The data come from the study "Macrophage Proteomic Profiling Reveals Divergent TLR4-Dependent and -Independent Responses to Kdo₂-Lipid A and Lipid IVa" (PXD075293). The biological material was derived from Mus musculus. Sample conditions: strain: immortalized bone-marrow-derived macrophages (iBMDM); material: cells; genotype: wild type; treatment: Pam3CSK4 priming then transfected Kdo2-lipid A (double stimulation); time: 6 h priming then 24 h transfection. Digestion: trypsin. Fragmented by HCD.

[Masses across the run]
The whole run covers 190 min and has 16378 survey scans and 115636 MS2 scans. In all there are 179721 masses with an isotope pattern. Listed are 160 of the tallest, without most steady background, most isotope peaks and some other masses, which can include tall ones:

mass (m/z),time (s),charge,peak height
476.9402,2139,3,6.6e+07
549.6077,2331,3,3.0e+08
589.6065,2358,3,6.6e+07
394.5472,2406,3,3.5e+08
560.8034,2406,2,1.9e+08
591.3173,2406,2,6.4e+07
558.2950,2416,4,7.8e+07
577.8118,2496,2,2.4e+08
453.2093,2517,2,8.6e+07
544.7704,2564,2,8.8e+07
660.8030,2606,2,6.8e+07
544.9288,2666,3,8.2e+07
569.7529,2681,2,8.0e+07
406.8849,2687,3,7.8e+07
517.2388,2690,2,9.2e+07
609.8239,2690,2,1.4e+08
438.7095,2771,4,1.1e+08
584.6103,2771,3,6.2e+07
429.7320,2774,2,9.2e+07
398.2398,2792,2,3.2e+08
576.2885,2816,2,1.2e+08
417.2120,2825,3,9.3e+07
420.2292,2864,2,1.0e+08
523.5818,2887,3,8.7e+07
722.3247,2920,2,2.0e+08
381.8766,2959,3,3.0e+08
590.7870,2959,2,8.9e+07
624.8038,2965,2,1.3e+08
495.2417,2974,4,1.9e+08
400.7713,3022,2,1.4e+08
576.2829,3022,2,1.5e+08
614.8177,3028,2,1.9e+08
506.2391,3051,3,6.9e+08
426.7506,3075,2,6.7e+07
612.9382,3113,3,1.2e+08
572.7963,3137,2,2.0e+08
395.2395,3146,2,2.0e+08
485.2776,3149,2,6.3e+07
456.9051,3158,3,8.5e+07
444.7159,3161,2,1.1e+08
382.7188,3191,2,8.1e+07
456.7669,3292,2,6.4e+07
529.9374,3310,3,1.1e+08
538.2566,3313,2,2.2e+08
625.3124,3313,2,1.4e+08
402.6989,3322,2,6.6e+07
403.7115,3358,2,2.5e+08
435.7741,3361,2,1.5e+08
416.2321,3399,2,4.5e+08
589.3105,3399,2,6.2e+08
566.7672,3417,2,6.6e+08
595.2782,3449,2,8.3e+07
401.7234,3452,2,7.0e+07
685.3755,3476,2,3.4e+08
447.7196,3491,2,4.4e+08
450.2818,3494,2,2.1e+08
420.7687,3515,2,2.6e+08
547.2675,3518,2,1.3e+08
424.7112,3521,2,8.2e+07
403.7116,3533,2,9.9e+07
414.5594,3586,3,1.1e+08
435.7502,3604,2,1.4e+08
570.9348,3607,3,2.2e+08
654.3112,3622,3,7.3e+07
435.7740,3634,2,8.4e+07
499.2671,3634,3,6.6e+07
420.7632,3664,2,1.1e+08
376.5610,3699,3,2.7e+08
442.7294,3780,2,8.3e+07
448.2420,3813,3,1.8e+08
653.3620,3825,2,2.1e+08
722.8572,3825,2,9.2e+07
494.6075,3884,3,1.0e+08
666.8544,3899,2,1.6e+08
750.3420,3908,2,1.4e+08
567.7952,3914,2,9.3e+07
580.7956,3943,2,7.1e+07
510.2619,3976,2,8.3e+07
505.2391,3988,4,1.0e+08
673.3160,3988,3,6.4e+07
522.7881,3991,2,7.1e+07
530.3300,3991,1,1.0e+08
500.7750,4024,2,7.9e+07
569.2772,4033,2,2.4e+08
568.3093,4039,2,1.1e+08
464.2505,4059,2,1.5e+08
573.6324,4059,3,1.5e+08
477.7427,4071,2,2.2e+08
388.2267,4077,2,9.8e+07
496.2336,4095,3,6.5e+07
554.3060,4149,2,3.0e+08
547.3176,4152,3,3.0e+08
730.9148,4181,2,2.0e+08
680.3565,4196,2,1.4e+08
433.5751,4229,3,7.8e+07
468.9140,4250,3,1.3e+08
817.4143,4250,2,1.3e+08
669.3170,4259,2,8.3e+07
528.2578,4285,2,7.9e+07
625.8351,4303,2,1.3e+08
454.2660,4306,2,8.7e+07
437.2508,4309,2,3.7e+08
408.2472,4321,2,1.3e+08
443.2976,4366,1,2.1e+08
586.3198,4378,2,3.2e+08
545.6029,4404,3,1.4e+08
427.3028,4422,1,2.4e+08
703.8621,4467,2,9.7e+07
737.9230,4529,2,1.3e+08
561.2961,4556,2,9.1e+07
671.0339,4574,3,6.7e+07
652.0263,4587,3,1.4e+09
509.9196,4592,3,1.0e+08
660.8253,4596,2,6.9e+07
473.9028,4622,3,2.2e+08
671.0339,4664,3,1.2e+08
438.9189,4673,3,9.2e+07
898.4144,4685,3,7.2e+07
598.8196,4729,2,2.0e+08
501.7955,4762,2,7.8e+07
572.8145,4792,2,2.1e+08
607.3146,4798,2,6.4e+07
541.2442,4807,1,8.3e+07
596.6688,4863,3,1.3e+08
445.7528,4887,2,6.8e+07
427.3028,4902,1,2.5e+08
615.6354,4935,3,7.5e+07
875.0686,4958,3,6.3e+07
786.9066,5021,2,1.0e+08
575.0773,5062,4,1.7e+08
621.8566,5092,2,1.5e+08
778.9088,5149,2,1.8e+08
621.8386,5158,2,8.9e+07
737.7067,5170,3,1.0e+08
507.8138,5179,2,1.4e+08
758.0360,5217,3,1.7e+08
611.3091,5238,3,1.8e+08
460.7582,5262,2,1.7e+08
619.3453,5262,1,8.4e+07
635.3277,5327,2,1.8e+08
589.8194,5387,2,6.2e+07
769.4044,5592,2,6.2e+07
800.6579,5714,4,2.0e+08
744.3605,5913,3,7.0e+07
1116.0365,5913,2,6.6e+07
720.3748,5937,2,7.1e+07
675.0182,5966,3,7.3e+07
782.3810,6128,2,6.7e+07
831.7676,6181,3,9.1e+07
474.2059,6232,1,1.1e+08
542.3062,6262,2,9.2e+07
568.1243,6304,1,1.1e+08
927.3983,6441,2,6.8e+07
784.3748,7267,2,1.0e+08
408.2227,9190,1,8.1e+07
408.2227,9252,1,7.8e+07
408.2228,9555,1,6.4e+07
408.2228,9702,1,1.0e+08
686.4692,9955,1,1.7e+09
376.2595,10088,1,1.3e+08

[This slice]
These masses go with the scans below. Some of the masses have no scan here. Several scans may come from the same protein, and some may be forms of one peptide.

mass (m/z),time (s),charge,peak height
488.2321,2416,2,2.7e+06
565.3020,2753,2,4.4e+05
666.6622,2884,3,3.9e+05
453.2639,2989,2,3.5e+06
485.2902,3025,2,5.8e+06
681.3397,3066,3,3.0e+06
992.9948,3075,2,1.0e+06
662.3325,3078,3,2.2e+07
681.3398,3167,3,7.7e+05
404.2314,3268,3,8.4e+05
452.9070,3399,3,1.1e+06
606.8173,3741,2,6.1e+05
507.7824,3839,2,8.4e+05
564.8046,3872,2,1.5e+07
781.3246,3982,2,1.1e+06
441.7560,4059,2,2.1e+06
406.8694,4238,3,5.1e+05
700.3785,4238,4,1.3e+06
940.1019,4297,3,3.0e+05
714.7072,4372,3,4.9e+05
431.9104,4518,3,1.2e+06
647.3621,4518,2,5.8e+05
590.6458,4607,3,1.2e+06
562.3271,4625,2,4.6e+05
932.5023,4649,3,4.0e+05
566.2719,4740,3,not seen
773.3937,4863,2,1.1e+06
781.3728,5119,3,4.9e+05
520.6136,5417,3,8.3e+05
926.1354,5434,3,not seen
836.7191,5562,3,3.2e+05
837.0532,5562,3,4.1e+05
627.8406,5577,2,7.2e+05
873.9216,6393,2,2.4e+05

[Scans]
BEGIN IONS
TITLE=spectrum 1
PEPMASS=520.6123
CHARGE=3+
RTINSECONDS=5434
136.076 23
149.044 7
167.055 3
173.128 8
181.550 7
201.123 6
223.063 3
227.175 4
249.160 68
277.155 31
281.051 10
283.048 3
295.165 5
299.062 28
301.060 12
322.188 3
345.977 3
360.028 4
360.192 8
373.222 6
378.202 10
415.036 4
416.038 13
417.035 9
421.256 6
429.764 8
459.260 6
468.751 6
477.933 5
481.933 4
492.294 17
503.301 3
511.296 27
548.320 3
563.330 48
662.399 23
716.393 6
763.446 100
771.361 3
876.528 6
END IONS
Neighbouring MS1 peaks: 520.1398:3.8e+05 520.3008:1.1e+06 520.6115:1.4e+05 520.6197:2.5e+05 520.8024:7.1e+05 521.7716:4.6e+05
Ion assignments: 771.361 -> b7+, 548.320 -> y4+
Best hit: EGDREAIVAALLM[Oxidation]R (low)
Protein: Probable ATP-dependent RNA helicase DDX27 (Ddx27, Q921N6), if the peptide is right
Probable second peptide in the scan: YLTVAAVFR [z=2] - 277.155 -> b2+, 322.188 -> y2+, 378.202 -> b3+, 421.256 -> y3+, 492.294 -> y4+, 563.330 -> y5+, 662.399 -> y6+, 763.446 -> y7+, 876.528 -> y8+

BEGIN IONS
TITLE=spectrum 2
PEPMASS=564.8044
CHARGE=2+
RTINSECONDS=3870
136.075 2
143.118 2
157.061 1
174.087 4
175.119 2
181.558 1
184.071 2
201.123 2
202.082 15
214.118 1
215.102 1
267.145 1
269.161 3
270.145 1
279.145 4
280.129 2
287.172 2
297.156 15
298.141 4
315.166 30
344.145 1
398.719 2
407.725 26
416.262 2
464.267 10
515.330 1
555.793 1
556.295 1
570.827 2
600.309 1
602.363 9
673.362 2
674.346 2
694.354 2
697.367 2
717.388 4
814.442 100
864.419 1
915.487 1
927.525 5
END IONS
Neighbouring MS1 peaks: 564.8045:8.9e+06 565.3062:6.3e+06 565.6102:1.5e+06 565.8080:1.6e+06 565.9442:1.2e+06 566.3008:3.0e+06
Ion assignments: 814.442 -> y7+, 315.166 -> b3+, 407.725 -> y7++, 202.082 -> b2+, 297.156 -> b3-H2O+, 464.267 -> y8++, 602.363 -> y5+, 927.525 -> y8+, 717.388 -> y6+, 174.087 -> a2+, 298.141 -> b3-NH3+, 287.172 -> a3+, 416.262 -> y3+, 184.071 -> b2-H2O+, 175.119 -> y1+, 398.719 -> y7-H2O++, 201.123 -> internal SL, 515.330 -> y4+, 556.295 -> prec-NH3++
Best hit: NSLPDSVQIR (very high)
Protein: Eukaryotic translation initiation factor 6 (Eif6, O55135)

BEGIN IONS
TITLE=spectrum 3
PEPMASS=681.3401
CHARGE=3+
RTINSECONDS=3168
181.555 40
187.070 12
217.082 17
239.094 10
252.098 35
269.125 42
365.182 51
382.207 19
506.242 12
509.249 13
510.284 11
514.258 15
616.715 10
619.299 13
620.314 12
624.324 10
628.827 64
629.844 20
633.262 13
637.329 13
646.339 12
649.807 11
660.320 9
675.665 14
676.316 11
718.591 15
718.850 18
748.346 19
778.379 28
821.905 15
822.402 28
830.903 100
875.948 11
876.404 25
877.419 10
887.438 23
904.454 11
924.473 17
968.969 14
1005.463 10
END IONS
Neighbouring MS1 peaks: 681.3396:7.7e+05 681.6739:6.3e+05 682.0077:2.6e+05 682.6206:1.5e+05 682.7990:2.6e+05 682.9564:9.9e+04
Ion assignments: 830.903 -> y15++, 365.182 -> b3-NH3+, 269.125 -> b2+, 252.098 -> b2-NH3+, 822.402 -> y15-NH3++, 876.404 -> y8+, 887.438 -> y16++, 748.346 -> y7+, 382.207 -> b3+, 924.473 -> b8+, 217.082 -> y2-H2O+, 821.905 -> y15-H2O++, 514.258 -> internal QEKQ, 675.665 -> prec-NH3+++, 968.969 -> b17++, 619.299 -> y6+, 187.070 -> internal GE, 904.454 -> b16++, 875.948 -> b15++, 510.284 -> b9-H2O++, 1005.463 -> y9+
Best hit: [Carbamidomethyl]-NPLPSKETIEQEKQAGES (low)
Protein: Thymosin beta-4 (Tmsb4x, P20065), if the peptide is right

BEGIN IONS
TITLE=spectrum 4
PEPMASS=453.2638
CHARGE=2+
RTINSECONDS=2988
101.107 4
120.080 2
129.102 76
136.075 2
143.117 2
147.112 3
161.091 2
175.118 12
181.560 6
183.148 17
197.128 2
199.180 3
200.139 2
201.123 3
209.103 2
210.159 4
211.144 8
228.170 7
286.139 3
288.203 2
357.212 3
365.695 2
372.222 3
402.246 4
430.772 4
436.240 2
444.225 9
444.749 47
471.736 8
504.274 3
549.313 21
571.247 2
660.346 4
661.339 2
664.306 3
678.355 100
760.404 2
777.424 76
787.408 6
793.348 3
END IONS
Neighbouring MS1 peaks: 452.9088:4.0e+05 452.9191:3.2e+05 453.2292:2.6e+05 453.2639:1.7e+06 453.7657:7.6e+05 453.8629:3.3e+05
Ion assignments: 678.355 -> y5+, 777.424 -> y6+, 444.749 -> prec-NH3++, 549.313 -> y4+, 175.118 -> y1+, 211.144 -> b2-NH3+, 228.170 -> b2+, 660.346 -> y5-H2O+, 402.246 -> y3+, 101.107 -> a1+, 210.159 -> b2-H2O+, 357.212 -> b3+, 288.203 -> y2+, 760.404 -> y6-NH3+, 120.080 -> imm. F
Best hit: KVEFNIR (very high)
Protein: SERPINE1 mRNA-binding protein 1 (Serbp1, Q9CY58)

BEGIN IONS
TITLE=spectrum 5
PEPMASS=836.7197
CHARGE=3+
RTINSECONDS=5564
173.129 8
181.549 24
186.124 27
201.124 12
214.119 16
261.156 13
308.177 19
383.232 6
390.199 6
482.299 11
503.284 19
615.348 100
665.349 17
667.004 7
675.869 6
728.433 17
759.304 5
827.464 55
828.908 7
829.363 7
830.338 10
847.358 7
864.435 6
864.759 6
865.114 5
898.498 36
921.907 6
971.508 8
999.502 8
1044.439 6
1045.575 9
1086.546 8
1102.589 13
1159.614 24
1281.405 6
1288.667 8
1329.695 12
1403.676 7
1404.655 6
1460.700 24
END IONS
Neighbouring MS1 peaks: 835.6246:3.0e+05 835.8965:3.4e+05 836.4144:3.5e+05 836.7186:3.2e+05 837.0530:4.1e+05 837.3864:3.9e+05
Ion assignments: 615.348 -> y5+, 186.124 -> y3-H2O++, 308.177 -> y5++, 728.433 -> y6+, 201.124 -> b2+, 482.299 -> b5-H2O+, 173.129 -> a2+, 1086.546 -> y9+, 383.232 -> b4-H2O+
Best hit: SLLSVSSGM[Oxidation]EGDNEDNEIPEITR (low)
Protein: Phosphoinositide 3-kinase adapter protein 1 (Pik3ap1, Q9EQ32), if the peptide is right

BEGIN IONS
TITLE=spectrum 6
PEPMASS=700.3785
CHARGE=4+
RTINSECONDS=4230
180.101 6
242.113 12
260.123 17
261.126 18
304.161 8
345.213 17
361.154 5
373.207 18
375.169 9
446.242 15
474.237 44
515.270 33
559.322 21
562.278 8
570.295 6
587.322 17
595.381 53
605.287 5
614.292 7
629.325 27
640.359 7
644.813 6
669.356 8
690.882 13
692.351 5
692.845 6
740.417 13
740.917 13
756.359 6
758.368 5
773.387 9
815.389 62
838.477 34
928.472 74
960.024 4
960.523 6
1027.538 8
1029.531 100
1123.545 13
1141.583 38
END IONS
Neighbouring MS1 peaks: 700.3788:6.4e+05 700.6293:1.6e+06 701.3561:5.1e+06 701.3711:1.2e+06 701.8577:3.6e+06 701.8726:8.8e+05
Ion assignments: 838.477 -> y16++, 559.322 -> y16+++, 260.123 -> internal TGT, 740.917 -> y14++ 13C, 740.417 -> y14++, 1123.545 -> b12+, 690.882 -> y13++, 242.113 -> internal TGT-H2O, 562.278 -> b12++, 640.359 -> y12++, 960.523 -> y19++ 13C, 960.024 -> y19++
Best hit: SRGPGPTQVDGAPVVTGTPVGTLERPPR (low)
Protein: Phosphoinositide 3-kinase adapter protein 1 (Pik3ap1, Q9EQ32), if the peptide is right

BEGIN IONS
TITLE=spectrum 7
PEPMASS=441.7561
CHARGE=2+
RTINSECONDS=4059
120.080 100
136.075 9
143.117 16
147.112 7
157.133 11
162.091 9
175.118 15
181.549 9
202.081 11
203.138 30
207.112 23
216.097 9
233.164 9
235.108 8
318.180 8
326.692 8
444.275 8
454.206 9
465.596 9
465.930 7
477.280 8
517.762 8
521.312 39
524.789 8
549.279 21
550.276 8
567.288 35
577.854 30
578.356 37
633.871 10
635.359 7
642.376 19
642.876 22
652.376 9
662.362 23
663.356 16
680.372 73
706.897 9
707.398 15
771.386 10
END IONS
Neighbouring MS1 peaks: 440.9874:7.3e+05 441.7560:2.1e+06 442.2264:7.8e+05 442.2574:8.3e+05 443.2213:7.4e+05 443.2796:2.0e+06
Ion assignments: 680.372 -> b6+, 567.288 -> b5+, 203.138 -> y2+, 662.362 -> b6-H2O+, 549.279 -> b5-H2O+, 454.206 -> b4+, 652.376 -> a6+, 216.097 -> b2+
Best hit: NTHTLLLA (high)
Protein: Coatomer subunit gamma-1 (Copg1, Q9QZE5)

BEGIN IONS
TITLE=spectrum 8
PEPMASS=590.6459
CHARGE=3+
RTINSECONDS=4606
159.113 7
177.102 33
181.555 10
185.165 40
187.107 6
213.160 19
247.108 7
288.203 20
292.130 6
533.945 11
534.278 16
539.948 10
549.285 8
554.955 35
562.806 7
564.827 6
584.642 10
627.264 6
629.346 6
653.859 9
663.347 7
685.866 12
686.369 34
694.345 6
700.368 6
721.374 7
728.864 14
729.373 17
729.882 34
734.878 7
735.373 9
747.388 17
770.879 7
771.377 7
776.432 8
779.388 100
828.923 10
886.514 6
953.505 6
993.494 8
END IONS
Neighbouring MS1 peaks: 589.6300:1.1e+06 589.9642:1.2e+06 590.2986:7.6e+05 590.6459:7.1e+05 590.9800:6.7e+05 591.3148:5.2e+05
Ion assignments: 779.388 -> y14++, 185.165 -> a2+, 288.203 -> y2+, 213.160 -> b2+, 747.388 -> y14-CH4SO++, 728.864 -> y13++, 584.642 -> prec-H2O+++, 828.923 -> y15++, 776.432 -> y6+, 771.377 -> y14-NH3++ 13C, 663.347 -> y5+, 770.879 -> y14-NH3++
Best hit: IVTGGSDNHLILM[Oxidation]DLR (high)
Protein: Serine hydroxymethyltransferase, cytosolic (Shmt1, P50431)

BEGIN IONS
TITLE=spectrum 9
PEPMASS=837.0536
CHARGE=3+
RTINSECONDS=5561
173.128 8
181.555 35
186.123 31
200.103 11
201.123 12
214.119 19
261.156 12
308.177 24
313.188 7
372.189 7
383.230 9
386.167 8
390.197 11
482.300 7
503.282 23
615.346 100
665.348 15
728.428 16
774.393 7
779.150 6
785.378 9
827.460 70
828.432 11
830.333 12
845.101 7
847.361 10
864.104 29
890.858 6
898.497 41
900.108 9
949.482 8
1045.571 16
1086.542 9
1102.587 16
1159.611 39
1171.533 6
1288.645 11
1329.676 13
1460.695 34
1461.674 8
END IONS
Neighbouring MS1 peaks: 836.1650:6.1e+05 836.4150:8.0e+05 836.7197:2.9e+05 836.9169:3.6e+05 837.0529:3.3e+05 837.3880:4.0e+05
Ion assignments: 615.346 -> y5+, 186.123 -> y3-H2O++, 308.177 -> y5++, 728.428 -> y6+, 201.123 -> b2+, 1086.542 -> y9+, 383.230 -> b4-H2O+, 173.128 -> a2+, 482.300 -> b5-H2O+
Best hit: SLLSVSSGM[Oxidation]EGDNEDNEIPEITR selected as M+1 (low)
Protein: Phosphoinositide 3-kinase adapter protein 1 (Pik3ap1, Q9EQ32), if the peptide is right

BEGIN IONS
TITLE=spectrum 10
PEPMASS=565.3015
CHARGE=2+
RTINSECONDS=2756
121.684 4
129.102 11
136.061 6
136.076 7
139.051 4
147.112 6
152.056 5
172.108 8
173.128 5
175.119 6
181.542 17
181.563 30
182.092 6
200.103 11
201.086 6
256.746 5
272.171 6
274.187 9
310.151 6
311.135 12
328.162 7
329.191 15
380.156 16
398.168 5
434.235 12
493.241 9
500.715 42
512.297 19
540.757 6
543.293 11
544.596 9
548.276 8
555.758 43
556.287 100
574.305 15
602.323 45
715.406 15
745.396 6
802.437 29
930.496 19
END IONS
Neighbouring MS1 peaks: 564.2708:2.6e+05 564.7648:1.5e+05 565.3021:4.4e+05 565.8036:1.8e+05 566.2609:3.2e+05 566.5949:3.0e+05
Ion assignments: 556.287 -> prec-H2O++, 602.323 -> y6+, 802.437 -> y8+, 930.496 -> y9+, 715.406 -> y7+, 329.191 -> y3+, 311.135 -> b3-NH3+, 200.103 -> b2+, 172.108 -> a2+, 328.162 -> b3+, 310.151 -> b3-H2O+, 272.171 -> y2+, 175.119 -> y1+, 182.092 -> b2-H2O+, 398.168 -> b4-NH3+
Best hit: QAQSLSSVGPR (very high)
Protein: U4/U6.U5 tri-snRNP-associated protein 1 (Sart1, Q9Z315)

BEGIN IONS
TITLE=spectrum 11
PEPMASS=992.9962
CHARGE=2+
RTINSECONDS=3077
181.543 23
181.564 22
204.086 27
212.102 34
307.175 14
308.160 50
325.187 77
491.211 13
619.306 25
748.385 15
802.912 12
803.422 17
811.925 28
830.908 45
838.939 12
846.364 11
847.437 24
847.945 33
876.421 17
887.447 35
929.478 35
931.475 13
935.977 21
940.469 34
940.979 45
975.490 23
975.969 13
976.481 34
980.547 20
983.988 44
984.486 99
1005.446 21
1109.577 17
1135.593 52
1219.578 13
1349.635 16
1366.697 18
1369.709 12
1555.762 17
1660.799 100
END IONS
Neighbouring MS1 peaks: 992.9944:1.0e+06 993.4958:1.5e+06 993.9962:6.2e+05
Ion assignments: 1660.799 -> y15+, 984.486 -> prec-NH3++, 325.187 -> b3+, 308.160 -> b3-NH3+, 940.979 -> b17++ 13C, 830.908 -> y15++, 983.988 -> prec-H2O++, 887.447 -> y16++, 212.102 -> b2+, 940.469 -> b17++, 847.945 -> b15++ 13C, 811.925 -> b14++, 619.306 -> y6+, 847.437 -> b15++, 1005.446 -> y9+, 935.977 -> y17++, 980.547 -> b9+, 1366.697 -> b12+, 876.421 -> y8+, 1109.577 -> b10+, 803.422 -> b14-NH3++, 1349.635 -> b12-NH3+, 748.385 -> b7-H2O+, 307.175 -> b3-H2O+, 931.475 -> b17-H2O++, 491.211 -> y5+, 1219.578 -> y11+, 802.912 -> b14-H2O++, 838.939 -> b15-NH3++
Best hit: NPLPSKETIEQEKQAGES (very high)
Protein: Thymosin beta-4 (Tmsb4x, P20065)

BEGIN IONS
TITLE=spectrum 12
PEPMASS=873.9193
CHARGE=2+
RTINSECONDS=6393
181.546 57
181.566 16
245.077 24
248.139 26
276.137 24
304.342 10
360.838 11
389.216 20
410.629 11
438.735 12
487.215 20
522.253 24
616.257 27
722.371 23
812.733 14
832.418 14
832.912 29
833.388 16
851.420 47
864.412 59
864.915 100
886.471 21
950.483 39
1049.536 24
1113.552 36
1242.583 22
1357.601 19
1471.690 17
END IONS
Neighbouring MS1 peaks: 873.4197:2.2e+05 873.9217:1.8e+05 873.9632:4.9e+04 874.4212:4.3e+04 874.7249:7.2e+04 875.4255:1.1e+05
Ion assignments: 864.915 -> prec-NH3++, 864.412 -> prec-H2O++, 851.420 -> y7+, 950.483 -> y8+, 1113.552 -> y9+, 616.257 -> b5-NH3+, 248.139 -> a2+, 522.253 -> y4+, 276.137 -> b2+, 245.077 -> internal DE, 722.371 -> y6+, 1242.583 -> y10+, 389.216 -> b3+, 487.215 -> b4-NH3+, 1357.601 -> y11+, 833.388 -> y7-H2O+
Best hit: QFIDEYVETVDM[Oxidation]LK selected as M+1 (very high)
Protein: Phosphoinositide 3-kinase adapter protein 1 (Pik3ap1, Q9EQ32)

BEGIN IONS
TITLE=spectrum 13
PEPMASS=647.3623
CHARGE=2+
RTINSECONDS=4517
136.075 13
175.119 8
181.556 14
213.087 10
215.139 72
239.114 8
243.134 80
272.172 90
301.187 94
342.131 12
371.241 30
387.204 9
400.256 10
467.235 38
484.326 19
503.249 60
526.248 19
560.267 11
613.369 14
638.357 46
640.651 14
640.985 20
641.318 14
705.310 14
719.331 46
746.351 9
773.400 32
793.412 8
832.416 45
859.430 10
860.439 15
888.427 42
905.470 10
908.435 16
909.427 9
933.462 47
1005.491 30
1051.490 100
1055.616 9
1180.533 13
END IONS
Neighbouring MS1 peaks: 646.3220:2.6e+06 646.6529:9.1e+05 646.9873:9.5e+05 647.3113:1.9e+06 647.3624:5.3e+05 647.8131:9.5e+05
Ion assignments: 638.357 -> prec-H2O++, 484.326 -> y4+, 1055.616 -> y9+, 239.114 -> b2+, 175.119 -> y1+
Best hit: HTDLEITVPIR (high)
Protein: Phosphoinositide 3-kinase adapter protein 1 (Pik3ap1, Q9EQ32)
Probable second peptide in the scan: IEYDC[Carbamidomethyl]ELVPR [z=2] - 243.134 -> b2+, 272.172 -> y2+, 371.241 -> y3+, 613.369 -> y5+, 773.400 -> y6+, 888.427 -> y7+, 1051.490 -> y8+, 1180.533 -> y9+

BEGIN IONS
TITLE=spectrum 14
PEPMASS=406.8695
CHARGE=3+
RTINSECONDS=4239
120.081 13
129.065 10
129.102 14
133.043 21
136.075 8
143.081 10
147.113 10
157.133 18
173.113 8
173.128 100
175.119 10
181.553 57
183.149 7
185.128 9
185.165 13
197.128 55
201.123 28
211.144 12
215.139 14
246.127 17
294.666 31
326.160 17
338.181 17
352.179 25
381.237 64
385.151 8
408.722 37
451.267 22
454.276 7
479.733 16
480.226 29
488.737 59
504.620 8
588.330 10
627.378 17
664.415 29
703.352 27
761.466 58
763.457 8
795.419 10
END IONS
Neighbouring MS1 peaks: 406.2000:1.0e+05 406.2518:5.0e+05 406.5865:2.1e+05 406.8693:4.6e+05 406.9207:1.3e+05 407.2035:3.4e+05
Ion assignments: 488.737 -> y7++, 408.722 -> y6++, 294.666 -> y4++, 480.226 -> y7-NH3++, 703.352 -> y5+, 352.179 -> y5++, 451.267 -> y3+, 133.043 -> imm. C(cam), 338.181 -> y2+, 326.160 -> y7+++, 479.733 -> y7-H2O++, 215.139 -> a2+, 588.330 -> y4+, 175.119 -> y1+, 385.151 -> b3-H2O+, 136.075 -> imm. Y
Best hit: EIC[Carbamidomethyl]LDHLYR (very high)
Protein: Zinc finger CCCH-type antiviral protein 1 (Zc3hav1, Q3UPF5)

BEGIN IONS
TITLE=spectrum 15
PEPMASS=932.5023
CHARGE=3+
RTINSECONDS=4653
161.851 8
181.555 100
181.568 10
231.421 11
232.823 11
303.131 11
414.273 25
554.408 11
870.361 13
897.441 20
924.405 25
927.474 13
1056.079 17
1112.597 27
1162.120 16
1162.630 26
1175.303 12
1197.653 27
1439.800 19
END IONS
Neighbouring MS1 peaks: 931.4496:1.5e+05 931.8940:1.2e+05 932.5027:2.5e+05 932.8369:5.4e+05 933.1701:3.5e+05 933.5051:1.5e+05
Ion assignments: 1112.597 -> y22++, 1197.653 -> y24++, 1162.630 -> y23++ 13C, 414.273 -> y4+, 1439.800 -> y14+, 1162.120 -> y23++, 303.131 -> b3+
Best hit: STNVAVDSGGGLLK[Carbamidomethyl]PTVASQNQSLPVAK (very low); alternatively STNVAVD[Carbamidomethyl]SGGGLLKPTVASQNQSLPVAK (very low)
The site of the modification is ambiguous.
Protein: a variant or close relative of Phosphatidylinositol-binding clathrin assembly protein (Picalm, Q7M6Y3), if the peptide is right

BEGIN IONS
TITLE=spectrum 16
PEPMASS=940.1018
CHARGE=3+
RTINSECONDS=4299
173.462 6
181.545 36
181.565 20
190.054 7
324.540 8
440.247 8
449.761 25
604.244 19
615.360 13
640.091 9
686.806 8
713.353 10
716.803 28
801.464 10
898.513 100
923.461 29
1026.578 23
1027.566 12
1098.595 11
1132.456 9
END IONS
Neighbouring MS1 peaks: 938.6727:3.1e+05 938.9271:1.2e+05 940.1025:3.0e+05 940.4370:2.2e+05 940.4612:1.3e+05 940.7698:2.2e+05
Ion assignments: 898.513 -> y9+, 716.803 -> b12++, 449.761 -> y9++, 1026.578 -> y10+, 604.244 -> b4+, 615.360 -> y6+, 801.464 -> y8+, 1132.456 -> b9+, 190.054 -> b1+
Best hit: [Acetyl]-M[Oxidation]EERPSETNSNVDSSAQPSVAQLAGR (high)
Protein: CapZ-interacting protein (Rcsd1, Q3UZA1)

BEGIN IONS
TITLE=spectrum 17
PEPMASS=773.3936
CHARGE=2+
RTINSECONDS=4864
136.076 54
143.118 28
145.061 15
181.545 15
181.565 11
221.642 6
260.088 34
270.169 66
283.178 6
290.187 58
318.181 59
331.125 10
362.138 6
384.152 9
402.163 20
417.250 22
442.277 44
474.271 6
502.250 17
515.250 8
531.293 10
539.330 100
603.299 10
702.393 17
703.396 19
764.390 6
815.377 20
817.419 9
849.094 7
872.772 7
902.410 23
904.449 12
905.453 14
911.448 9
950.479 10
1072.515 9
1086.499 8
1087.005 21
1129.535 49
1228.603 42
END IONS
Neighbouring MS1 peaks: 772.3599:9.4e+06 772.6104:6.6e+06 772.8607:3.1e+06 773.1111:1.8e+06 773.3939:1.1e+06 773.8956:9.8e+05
Ion assignments: 318.181 -> b2+, 290.187 -> a2+, 1129.535 -> y11+, 1228.603 -> y12+, 143.118 -> a1+, 902.410 -> y8+, 417.250 -> b3+, 815.377 -> y7+, 502.250 -> y4+, 603.299 -> y5+, 531.293 -> b5+, 1072.515 -> y10+, 764.390 -> prec-H2O++, 474.271 -> b4+
Best hit: [Carbamidomethyl]-IFVGGLSPDTPEEK (moderate)
Protein: Heterogeneous nuclear ribonucleoprotein D0 (Hnrnpd, Q60668), if the peptide is right

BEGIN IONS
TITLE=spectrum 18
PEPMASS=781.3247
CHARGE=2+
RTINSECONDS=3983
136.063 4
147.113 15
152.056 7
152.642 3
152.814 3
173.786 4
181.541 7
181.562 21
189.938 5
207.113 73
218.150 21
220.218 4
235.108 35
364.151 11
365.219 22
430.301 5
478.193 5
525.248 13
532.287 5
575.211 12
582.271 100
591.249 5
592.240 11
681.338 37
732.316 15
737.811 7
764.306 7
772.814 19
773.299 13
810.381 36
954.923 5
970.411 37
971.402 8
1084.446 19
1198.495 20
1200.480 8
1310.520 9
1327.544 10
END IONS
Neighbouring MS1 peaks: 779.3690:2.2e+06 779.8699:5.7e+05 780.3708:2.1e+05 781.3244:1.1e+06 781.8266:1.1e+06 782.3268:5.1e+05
Ion assignments: 582.271 -> y5+, 207.113 -> a2+, 681.338 -> y6+, 970.411 -> y8+, 810.381 -> y7+, 235.108 -> b2+, 365.219 -> y3+, 218.150 -> y2+, 1198.495 -> y10+, 772.814 -> prec-NH3++, 1084.446 -> y9+, 147.113 -> y1+, 525.248 -> y4+, 575.211 -> b5-NH3+, 364.151 -> b3+, 592.240 -> b5+, 1327.544 -> y11+, 1310.520 -> y11-NH3+, 737.811 -> y12++, 478.193 -> b4+
Best hit: SFENNC[Carbamidomethyl]EVGC[Carbamidomethyl]FAK (very high)
Protein: Eukaryotic translation initiation factor 6 (Eif6, O55135)

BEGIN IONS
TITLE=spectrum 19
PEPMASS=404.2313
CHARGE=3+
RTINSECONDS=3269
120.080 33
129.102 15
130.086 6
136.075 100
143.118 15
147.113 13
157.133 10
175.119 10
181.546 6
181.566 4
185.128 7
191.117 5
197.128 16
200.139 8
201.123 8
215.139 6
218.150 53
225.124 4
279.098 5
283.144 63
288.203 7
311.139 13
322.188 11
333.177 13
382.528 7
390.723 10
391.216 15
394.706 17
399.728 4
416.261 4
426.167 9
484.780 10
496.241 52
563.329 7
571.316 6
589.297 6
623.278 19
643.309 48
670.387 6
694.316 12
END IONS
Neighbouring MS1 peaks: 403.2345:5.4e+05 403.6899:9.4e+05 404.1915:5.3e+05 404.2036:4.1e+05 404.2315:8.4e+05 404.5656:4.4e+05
Ion assignments: 391.216 -> y7-NH3++, 129.102 -> y1-H2O+, 147.113 -> y1+, 484.780 -> y9++, 390.723 -> y7-H2O++, 670.387 -> y6+, 215.139 -> a2+, 130.086 -> y1-NH3+, 571.316 -> y5+, 225.124 -> b2-H2O+, 399.728 -> y7++
Best hit: ELGIQVHSVTK (high)
Protein: Probable ATP-dependent RNA helicase DDX27 (Ddx27, Q921N6)

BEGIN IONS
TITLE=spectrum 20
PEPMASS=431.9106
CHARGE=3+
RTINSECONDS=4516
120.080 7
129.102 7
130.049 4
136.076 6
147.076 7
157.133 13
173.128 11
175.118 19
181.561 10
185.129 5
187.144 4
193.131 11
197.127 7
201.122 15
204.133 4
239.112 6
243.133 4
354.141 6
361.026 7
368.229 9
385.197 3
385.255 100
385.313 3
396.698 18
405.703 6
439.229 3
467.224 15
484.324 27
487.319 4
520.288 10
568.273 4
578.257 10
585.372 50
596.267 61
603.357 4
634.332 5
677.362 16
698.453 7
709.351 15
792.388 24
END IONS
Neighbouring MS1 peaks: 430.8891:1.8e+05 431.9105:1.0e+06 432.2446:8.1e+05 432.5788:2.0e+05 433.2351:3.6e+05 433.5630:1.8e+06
The same neutral mass as scan 13, in a different charge state and at about the same time. Shared peaks include that scan's b2+, y1+ and y4+.
Ion assignments: 385.255 -> y3+, 596.267 -> b5+, 585.372 -> y5+, 484.324 -> y4+, 792.388 -> b7-H2O+, 175.118 -> y1+, 396.698 -> b7-H2O++, 709.351 -> b6+, 467.224 -> b4+, 201.122 -> internal TV, 173.128 -> internal TV-CO, 193.131 -> y3++, 578.257 -> b5-H2O+, 368.229 -> y3-NH3+, 698.453 -> y6+, 197.127 -> internal VP, 354.141 -> b3+, 405.703 -> b7++, 239.112 -> b2+, 568.273 -> a5+, 243.133 -> internal LE, 439.229 -> a4+
Best hit: HTDLEITVPIR (very high)
Protein: Phosphoinositide 3-kinase adapter protein 1 (Pik3ap1, Q9EQ32)

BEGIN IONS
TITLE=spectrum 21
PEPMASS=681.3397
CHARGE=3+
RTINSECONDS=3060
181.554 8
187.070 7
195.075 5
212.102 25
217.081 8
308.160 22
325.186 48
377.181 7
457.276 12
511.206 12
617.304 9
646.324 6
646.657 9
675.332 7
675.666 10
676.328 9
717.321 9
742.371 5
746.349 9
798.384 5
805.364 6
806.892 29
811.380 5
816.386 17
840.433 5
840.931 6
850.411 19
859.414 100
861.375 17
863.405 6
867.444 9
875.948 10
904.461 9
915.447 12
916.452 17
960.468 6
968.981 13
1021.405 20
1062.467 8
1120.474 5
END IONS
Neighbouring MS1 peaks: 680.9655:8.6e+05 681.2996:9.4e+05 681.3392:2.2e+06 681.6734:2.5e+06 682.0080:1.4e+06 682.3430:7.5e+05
Relative to scan 11, the neutral mass is about 57.02 Da heavier. The peaks in common include that scan's b2+ and b3+. Shifted by that mass, divided by the ion's charge: that scan's b14++ to 840.433, b15++ to 875.948, b17++ to 968.981, y6+ to 676.328, y9+ to 1062.467.
Ion assignments: 859.414 -> y15++, 325.186 -> b3+, 212.102 -> b2+, 308.160 -> b3-NH3+, 850.411 -> y15-H2O++, 968.981 -> b17++, 675.666 -> prec-NH3+++, 875.948 -> b15++, 904.461 -> b16++, 676.328 -> y6+, 217.081 -> y2-H2O+, 1062.467 -> y9+, 187.070 -> internal GE, 675.332 -> prec-H2O+++, 805.364 -> y7+, 840.931 -> b14++ 13C, 960.468 -> b17-NH3++, 195.075 -> b2-NH3+, 840.433 -> b14++
Best hit: NPLPSKETIEQEK[Carbamidomethyl]QAGES (moderate); alternatively NPLPSKETIEQE[Carbamidomethyl]KQAGES (very low)
The site of the modification is ambiguous.
Protein: Thymosin beta-4 (Tmsb4x, P20065), if the peptide is right

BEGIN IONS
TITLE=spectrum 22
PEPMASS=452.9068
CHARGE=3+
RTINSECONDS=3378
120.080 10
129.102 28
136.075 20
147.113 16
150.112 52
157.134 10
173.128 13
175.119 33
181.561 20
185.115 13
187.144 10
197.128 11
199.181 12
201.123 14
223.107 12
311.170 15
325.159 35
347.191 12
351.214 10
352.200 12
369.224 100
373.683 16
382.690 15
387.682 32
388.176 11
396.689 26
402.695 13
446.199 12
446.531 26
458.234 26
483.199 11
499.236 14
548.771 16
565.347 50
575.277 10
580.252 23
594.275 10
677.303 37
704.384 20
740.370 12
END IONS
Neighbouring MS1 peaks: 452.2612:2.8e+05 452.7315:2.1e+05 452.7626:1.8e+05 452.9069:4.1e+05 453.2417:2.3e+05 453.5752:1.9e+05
Ion assignments: 369.224 -> y3+, 565.347 -> y5+, 677.303 -> b6-H2O+, 175.119 -> y1+, 387.682 -> b7-H2O++, 396.689 -> b7++, 580.252 -> b5-H2O+, 185.115 -> y3++, 352.200 -> y3-NH3+, 483.199 -> b4-H2O+, 197.128 -> internal PV, 120.080 -> imm. F, 351.214 -> y3-H2O+
Best hit: ESFHPPPPVPPR (high)
Protein: Phosphoinositide 3-kinase adapter protein 1 (Pik3ap1, Q9EQ32)

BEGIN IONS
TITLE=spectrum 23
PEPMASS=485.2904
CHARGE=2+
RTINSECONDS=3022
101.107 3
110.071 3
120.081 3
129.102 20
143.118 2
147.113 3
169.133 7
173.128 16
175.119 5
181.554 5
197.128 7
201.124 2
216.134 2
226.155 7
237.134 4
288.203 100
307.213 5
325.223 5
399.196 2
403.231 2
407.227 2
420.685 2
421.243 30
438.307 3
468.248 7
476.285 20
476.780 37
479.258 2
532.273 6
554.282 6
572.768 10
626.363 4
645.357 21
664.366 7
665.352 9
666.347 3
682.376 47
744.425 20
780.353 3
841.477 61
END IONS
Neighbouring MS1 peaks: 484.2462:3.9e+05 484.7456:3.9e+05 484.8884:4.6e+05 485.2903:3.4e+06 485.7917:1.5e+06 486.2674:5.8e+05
Ion assignments: 288.203 -> y2+, 841.477 -> y7+, 682.376 -> b6+, 476.780 -> prec-NH3++, 421.243 -> y7++, 645.357 -> y5+, 476.285 -> prec-H2O++, 744.425 -> y6+, 665.352 -> b6-NH3+, 226.155 -> b2+, 197.128 -> internal PV, 664.366 -> b6-H2O+, 169.133 -> internal PV-CO, 532.273 -> y4+, 554.282 -> internal PVLED, 175.119 -> y1+, 307.213 -> b3-H2O+, 325.223 -> b3+, 438.307 -> b4+, 101.107 -> a1+, 403.231 -> y3+
Best hit: KPVLEDLR (very high)
Protein: Apolipoprotein A-I (APOA1, P15497, Bos taurus), a common contaminant

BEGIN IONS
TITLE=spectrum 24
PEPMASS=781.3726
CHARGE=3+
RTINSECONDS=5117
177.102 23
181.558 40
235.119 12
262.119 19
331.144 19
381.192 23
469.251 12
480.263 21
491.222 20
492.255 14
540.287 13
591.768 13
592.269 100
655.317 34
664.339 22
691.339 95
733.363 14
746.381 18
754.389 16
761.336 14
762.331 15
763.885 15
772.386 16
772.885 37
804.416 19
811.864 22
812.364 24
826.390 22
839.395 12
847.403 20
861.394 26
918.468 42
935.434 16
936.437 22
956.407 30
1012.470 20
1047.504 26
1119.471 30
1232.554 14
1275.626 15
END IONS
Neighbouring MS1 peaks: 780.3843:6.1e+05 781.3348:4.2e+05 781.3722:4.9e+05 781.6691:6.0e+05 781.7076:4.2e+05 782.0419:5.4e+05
Ion assignments: nothing assigned
Best hit: not identified

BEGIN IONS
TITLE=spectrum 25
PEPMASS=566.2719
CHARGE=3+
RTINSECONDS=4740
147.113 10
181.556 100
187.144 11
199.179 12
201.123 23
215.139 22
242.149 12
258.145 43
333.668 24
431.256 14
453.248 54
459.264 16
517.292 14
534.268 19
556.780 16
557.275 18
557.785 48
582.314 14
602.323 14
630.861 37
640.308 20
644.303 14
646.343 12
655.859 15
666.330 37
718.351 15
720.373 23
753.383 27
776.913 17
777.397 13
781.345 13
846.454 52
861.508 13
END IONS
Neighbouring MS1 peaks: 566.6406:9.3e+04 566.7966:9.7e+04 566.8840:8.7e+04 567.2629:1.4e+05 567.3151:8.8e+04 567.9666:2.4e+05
Ion assignments: 666.330 -> y6+, 753.383 -> b7+, 333.668 -> y6++, 640.308 -> b6+, 781.345 -> y7+, 147.113 -> y1+
Best hit: DRPPSSIYDPFAGM[Oxidation]K (high)
Protein: Phosphoinositide 3-kinase adapter protein 1 (Pik3ap1, Q9EQ32)

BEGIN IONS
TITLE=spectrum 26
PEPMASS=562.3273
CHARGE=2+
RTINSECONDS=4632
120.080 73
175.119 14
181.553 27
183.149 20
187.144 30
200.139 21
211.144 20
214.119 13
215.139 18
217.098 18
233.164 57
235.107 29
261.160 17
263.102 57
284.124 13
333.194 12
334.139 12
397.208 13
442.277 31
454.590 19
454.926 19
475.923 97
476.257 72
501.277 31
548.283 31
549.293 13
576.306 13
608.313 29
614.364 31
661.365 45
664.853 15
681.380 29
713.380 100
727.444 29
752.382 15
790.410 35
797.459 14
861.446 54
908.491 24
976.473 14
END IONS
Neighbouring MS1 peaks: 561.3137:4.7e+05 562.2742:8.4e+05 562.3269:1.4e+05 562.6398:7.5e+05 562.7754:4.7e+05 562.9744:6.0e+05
Ion assignments: 501.277 -> y5+, 614.364 -> y6+, 727.444 -> y7+, 175.119 -> y1+, 397.208 -> b4+, 284.124 -> b3+
Best hit: APDILIATPGR (moderate)
Protein: Probable ATP-dependent RNA helicase DDX27 (Ddx27, Q921N6), if the peptide is right

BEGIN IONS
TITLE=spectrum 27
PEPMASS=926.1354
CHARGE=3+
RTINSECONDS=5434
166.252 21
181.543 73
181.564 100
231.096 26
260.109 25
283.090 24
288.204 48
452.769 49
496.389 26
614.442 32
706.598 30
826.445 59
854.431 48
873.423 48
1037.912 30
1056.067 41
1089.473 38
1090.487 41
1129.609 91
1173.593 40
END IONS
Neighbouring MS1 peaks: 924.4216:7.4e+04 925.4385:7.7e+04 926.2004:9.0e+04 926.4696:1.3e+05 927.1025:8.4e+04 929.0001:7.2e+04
Ion assignments: 1129.609 -> y22++, 826.445 -> y16++, 452.769 -> y8++, 288.204 -> y2+, 1056.067 -> y21++, 231.096 -> b2+
Best hit: TENSSFSSATLPRPGDPGAPPLPPDLR (low)
Protein: B-cell lymphoma/leukemia 10 (Bcl10, Q9Z0H7), if the peptide is right

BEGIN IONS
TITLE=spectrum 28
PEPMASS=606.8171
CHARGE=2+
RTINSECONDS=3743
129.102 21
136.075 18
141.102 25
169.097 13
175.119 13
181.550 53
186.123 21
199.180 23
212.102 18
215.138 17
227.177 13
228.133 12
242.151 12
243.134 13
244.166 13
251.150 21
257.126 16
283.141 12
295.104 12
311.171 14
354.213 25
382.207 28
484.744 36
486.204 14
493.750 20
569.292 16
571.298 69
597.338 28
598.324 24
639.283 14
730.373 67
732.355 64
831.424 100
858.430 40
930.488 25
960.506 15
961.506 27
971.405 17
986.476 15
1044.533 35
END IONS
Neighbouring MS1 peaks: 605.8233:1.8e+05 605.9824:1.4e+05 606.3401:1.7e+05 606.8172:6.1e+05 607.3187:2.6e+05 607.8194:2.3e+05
Ion assignments: 831.424 -> y7+, 571.298 -> y10++, 732.355 -> y6+, 1044.533 -> y9+, 382.207 -> b4+, 930.488 -> y8+, 141.102 -> a2+, 354.213 -> a4+, 186.123 -> y2-H2O+, 129.102 -> y1-H2O+, 136.075 -> imm. Y, 569.292 -> y5+, 311.171 -> internal PNV, 169.097 -> b2+, 283.141 -> b3+
Best hit: APNVVYTYTGK (very high)
Protein: Cleavage and polyadenylation specificity factor subunit 6 (Cpsf6, Q6NVF9)

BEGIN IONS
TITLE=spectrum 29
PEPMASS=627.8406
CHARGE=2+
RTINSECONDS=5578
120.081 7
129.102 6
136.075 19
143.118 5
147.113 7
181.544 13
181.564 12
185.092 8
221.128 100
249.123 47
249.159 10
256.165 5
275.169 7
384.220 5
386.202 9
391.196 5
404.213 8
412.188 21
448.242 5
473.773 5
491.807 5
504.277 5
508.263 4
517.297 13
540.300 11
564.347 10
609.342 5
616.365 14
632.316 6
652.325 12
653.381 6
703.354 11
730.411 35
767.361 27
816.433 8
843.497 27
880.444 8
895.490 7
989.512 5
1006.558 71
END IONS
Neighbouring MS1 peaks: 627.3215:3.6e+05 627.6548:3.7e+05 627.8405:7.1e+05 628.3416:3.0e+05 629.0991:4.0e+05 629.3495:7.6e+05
Ion assignments: 221.128 -> a2+, 1006.558 -> y8+, 249.123 -> b2+, 730.411 -> y6+, 843.497 -> y7+, 412.188 -> b3+, 136.075 -> imm. Y, 616.365 -> y5+, 517.297 -> y4+, 386.202 -> y3-H2O+, 404.213 -> y3+, 275.169 -> y2+, 147.113 -> y1+, 120.081 -> imm. F, 129.102 -> y1-H2O+, 391.196 -> internal YLN
Best hit: TFYLNVLEQK (very high)
Protein: Coatomer subunit gamma-1 (Copg1, Q9QZE5)

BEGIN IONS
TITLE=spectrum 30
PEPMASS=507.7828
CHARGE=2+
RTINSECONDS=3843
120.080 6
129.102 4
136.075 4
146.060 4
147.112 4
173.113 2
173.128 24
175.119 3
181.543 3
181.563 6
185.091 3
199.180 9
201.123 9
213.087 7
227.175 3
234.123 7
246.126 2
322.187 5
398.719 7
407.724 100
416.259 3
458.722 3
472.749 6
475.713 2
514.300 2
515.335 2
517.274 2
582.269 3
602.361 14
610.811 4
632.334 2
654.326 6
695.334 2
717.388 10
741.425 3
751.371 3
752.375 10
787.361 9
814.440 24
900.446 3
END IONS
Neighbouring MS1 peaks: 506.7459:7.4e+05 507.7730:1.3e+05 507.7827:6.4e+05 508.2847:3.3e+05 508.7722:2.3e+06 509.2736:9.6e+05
Against scan 2, the neutral mass is about 114.04 Da lighter. Recurring here: that scan's y1+, y3+, y4+, y5+, y6+, y7+ and y7++. Moved by the same mass: scan 2's b3+ to 201.123 (b2+ here).
Ion assignments: 407.724 -> y7++, 173.128 -> a2+, 814.440 -> y7+, 602.361 -> y5+, 717.388 -> y6+, 201.123 -> b2+, 398.719 -> y7-H2O++, 213.087 -> internal PD, 175.119 -> y1+, 185.091 -> internal PD-CO, 416.259 -> y3+, 515.335 -> y4+
Best hit: SLPDSVQIR (very high)
Protein: Eukaryotic translation initiation factor 6 (Eif6, O55135)

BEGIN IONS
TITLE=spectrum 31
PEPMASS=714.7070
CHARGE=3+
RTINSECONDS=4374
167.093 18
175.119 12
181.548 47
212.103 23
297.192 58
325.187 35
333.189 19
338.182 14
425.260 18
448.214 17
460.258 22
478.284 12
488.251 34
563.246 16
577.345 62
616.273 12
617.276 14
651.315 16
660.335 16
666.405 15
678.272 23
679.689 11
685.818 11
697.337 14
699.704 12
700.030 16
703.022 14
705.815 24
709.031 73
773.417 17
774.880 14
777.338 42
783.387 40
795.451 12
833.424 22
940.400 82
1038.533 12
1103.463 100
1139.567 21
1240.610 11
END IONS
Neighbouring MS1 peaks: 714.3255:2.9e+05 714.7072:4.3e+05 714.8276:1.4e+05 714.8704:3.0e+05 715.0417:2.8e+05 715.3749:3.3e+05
Ion assignments: 709.031 -> prec-NH3+++, 577.345 -> b5+, 783.387 -> y13++, 325.187 -> y5-NH3++, 460.258 -> b4-H2O+, 1139.567 -> y9+, 167.093 -> a1+, 425.260 -> y3+, 666.405 -> y5+, 774.880 -> y13-NH3++, 478.284 -> b4+, 175.119 -> y1+, 1038.533 -> y8+, 795.451 -> y6+, 1240.610 -> y10+
Best hit: H[Carbamidomethyl]GLLVPNNTTDQELQHIR (very low); alternatively [Carbamidomethyl]-HGLLVPNNTTDQELQHIR (very low)
The site of the modification is ambiguous.
Protein: Eukaryotic translation initiation factor 6 (Eif6, O55135), if the peptide is right

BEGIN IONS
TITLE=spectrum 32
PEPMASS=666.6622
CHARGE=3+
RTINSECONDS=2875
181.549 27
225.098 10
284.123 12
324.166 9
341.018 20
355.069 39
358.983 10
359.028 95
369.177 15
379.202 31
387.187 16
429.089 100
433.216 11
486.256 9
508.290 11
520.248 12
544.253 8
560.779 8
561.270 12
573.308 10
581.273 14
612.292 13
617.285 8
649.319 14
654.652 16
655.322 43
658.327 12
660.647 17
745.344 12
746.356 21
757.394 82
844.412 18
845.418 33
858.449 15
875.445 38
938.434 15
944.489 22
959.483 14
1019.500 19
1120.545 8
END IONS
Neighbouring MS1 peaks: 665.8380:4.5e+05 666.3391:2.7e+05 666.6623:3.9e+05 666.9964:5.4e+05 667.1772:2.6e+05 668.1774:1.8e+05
Ion assignments: 757.394 -> y7+, 655.322 -> b6+, 379.202 -> y7++, 660.647 -> prec-H2O+++, 938.434 -> b9+, 858.449 -> y8+, 959.483 -> y9+, 612.292 -> b12-H2O++, 561.270 -> y5+, 520.248 -> b10++, 284.123 -> internal PGE, 508.290 -> b5+, 433.216 -> y4+, 225.098 -> b2+, 324.166 -> b3+, 544.253 -> y5-NH3+
Best hit: SHVLAM[Oxidation]PGETTTPVQGSNR (very high)
Protein: Zinc finger CCCH-type antiviral protein 1 (Zc3hav1, Q3UPF5)
Probable second peptide in the scan: DASLVVTTSGDHK [z=2] - 387.187 -> b4+, 486.256 -> b5+, 745.344 -> y7+, 844.412 -> y8+

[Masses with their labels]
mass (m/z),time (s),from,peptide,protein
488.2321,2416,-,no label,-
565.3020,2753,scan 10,QAQSLSSVGPR,Sart1
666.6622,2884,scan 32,SHVLAM[Oxidation]PGETTTPVQGSNR,Zc3hav1
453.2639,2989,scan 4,KVEFNIR,Serbp1
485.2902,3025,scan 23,KPVLEDLR,"APOA1 of Bos taurus, a contaminant"
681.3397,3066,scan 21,NPLPSKETIEQEK[Carbamidomethyl]QAGES (uncertain),"Tmsb4x, if the peptide is right"
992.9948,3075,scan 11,NPLPSKETIEQEKQAGES,Tmsb4x
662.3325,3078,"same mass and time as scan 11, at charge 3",NPLPSKETIEQEKQAGES,Tmsb4x
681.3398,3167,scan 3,[Carbamidomethyl]-NPLPSKETIEQEKQAGES (uncertain),"Tmsb4x, if the peptide is right"
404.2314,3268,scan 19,ELGIQVHSVTK,Ddx27
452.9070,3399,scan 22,ESFHPPPPVPPR,Pik3ap1
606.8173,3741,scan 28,APNVVYTYTGK,Cpsf6
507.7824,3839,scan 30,SLPDSVQIR,Eif6
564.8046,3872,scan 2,NSLPDSVQIR,Eif6
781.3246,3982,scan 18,SFENNC[Carbamidomethyl]EVGC[Carbamidomethyl]FAK,Eif6
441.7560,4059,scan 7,NTHTLLLA,Copg1
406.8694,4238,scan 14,EIC[Carbamidomethyl]LDHLYR,Zc3hav1
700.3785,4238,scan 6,SRGPGPTQVDGAPVVTGTPVGTLERPPR (uncertain),"Pik3ap1, if the peptide is right"
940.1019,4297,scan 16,[Acetyl]-M[Oxidation]EERPSETNSNVDSSAQPSVAQLAGR,Rcsd1
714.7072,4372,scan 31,H[Carbamidomethyl]GLLVPNNTTDQELQHIR (only a guess),"Eif6, if the peptide is right"
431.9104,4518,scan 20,HTDLEITVPIR,Pik3ap1
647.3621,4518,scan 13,HTDLEITVPIR,Pik3ap1
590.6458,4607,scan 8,IVTGGSDNHLILM[Oxidation]DLR,Shmt1
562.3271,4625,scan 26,APDILIATPGR (uncertain),"Ddx27, if the peptide is right"
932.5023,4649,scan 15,STNVAVDSGGGLLK[Carbamidomethyl]PTVASQNQSLPVAK (only a guess),"a variant or close relative of Picalm, if the peptide is right"
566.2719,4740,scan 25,DRPPSSIYDPFAGM[Oxidation]K,Pik3ap1
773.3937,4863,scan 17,[Carbamidomethyl]-IFVGGLSPDTPEEK (uncertain),"Hnrnpd, if the peptide is right"
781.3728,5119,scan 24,no label,-
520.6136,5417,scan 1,EGDREAIVAALLM[Oxidation]R (uncertain),"Ddx27, if the peptide is right"
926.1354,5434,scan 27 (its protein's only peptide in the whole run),TENSSFSSATLPRPGDPGAPPLPPDLR (uncertain),"Bcl10, if the peptide is right (rests on one peptide)"
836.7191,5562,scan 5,SLLSVSSGM[Oxidation]EGDNEDNEIPEITR (uncertain),"Pik3ap1, if the peptide is right"
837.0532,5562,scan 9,SLLSVSSGM[Oxidation]EGDNEDNEIPEITR selected as M+1 (uncertain),"Pik3ap1, if the peptide is right"
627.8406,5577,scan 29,TFYLNVLEQK,Copg1
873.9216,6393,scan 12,QFIDEYVETVDM[Oxidation]LK selected as M+1,Pik3ap1

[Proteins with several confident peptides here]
- Scans 2, 18 and 30: 3 peptides of Eukaryotic translation initiation factor 6 (Eif6, O55135). These scans cover residues 6-18 and 86-95 of its 245 residues. Scan 31 may belong here too.
- Scans 7 and 29: 2 peptides of Coatomer subunit gamma-1 (Copg1, Q9QZE5). These scans cover residues 529-538 and 824-831 of its 874 residues.
- Scans 12, 13, 20, 22 and 25: 4 peptides of Phosphoinositide 3-kinase adapter protein 1 (Pik3ap1, Q9EQ32). These scans cover residues 390-403, 587-601, 670-680 and 798-809 of its 811 residues. Scans 5, 6 and 9 may belong here too.
- Scans 14 and 32: 2 peptides of Zinc finger CCCH-type antiviral protein 1 (Zc3hav1, Q3UPF5). These scans cover residues 516-534 and 602-610 of its 946 residues.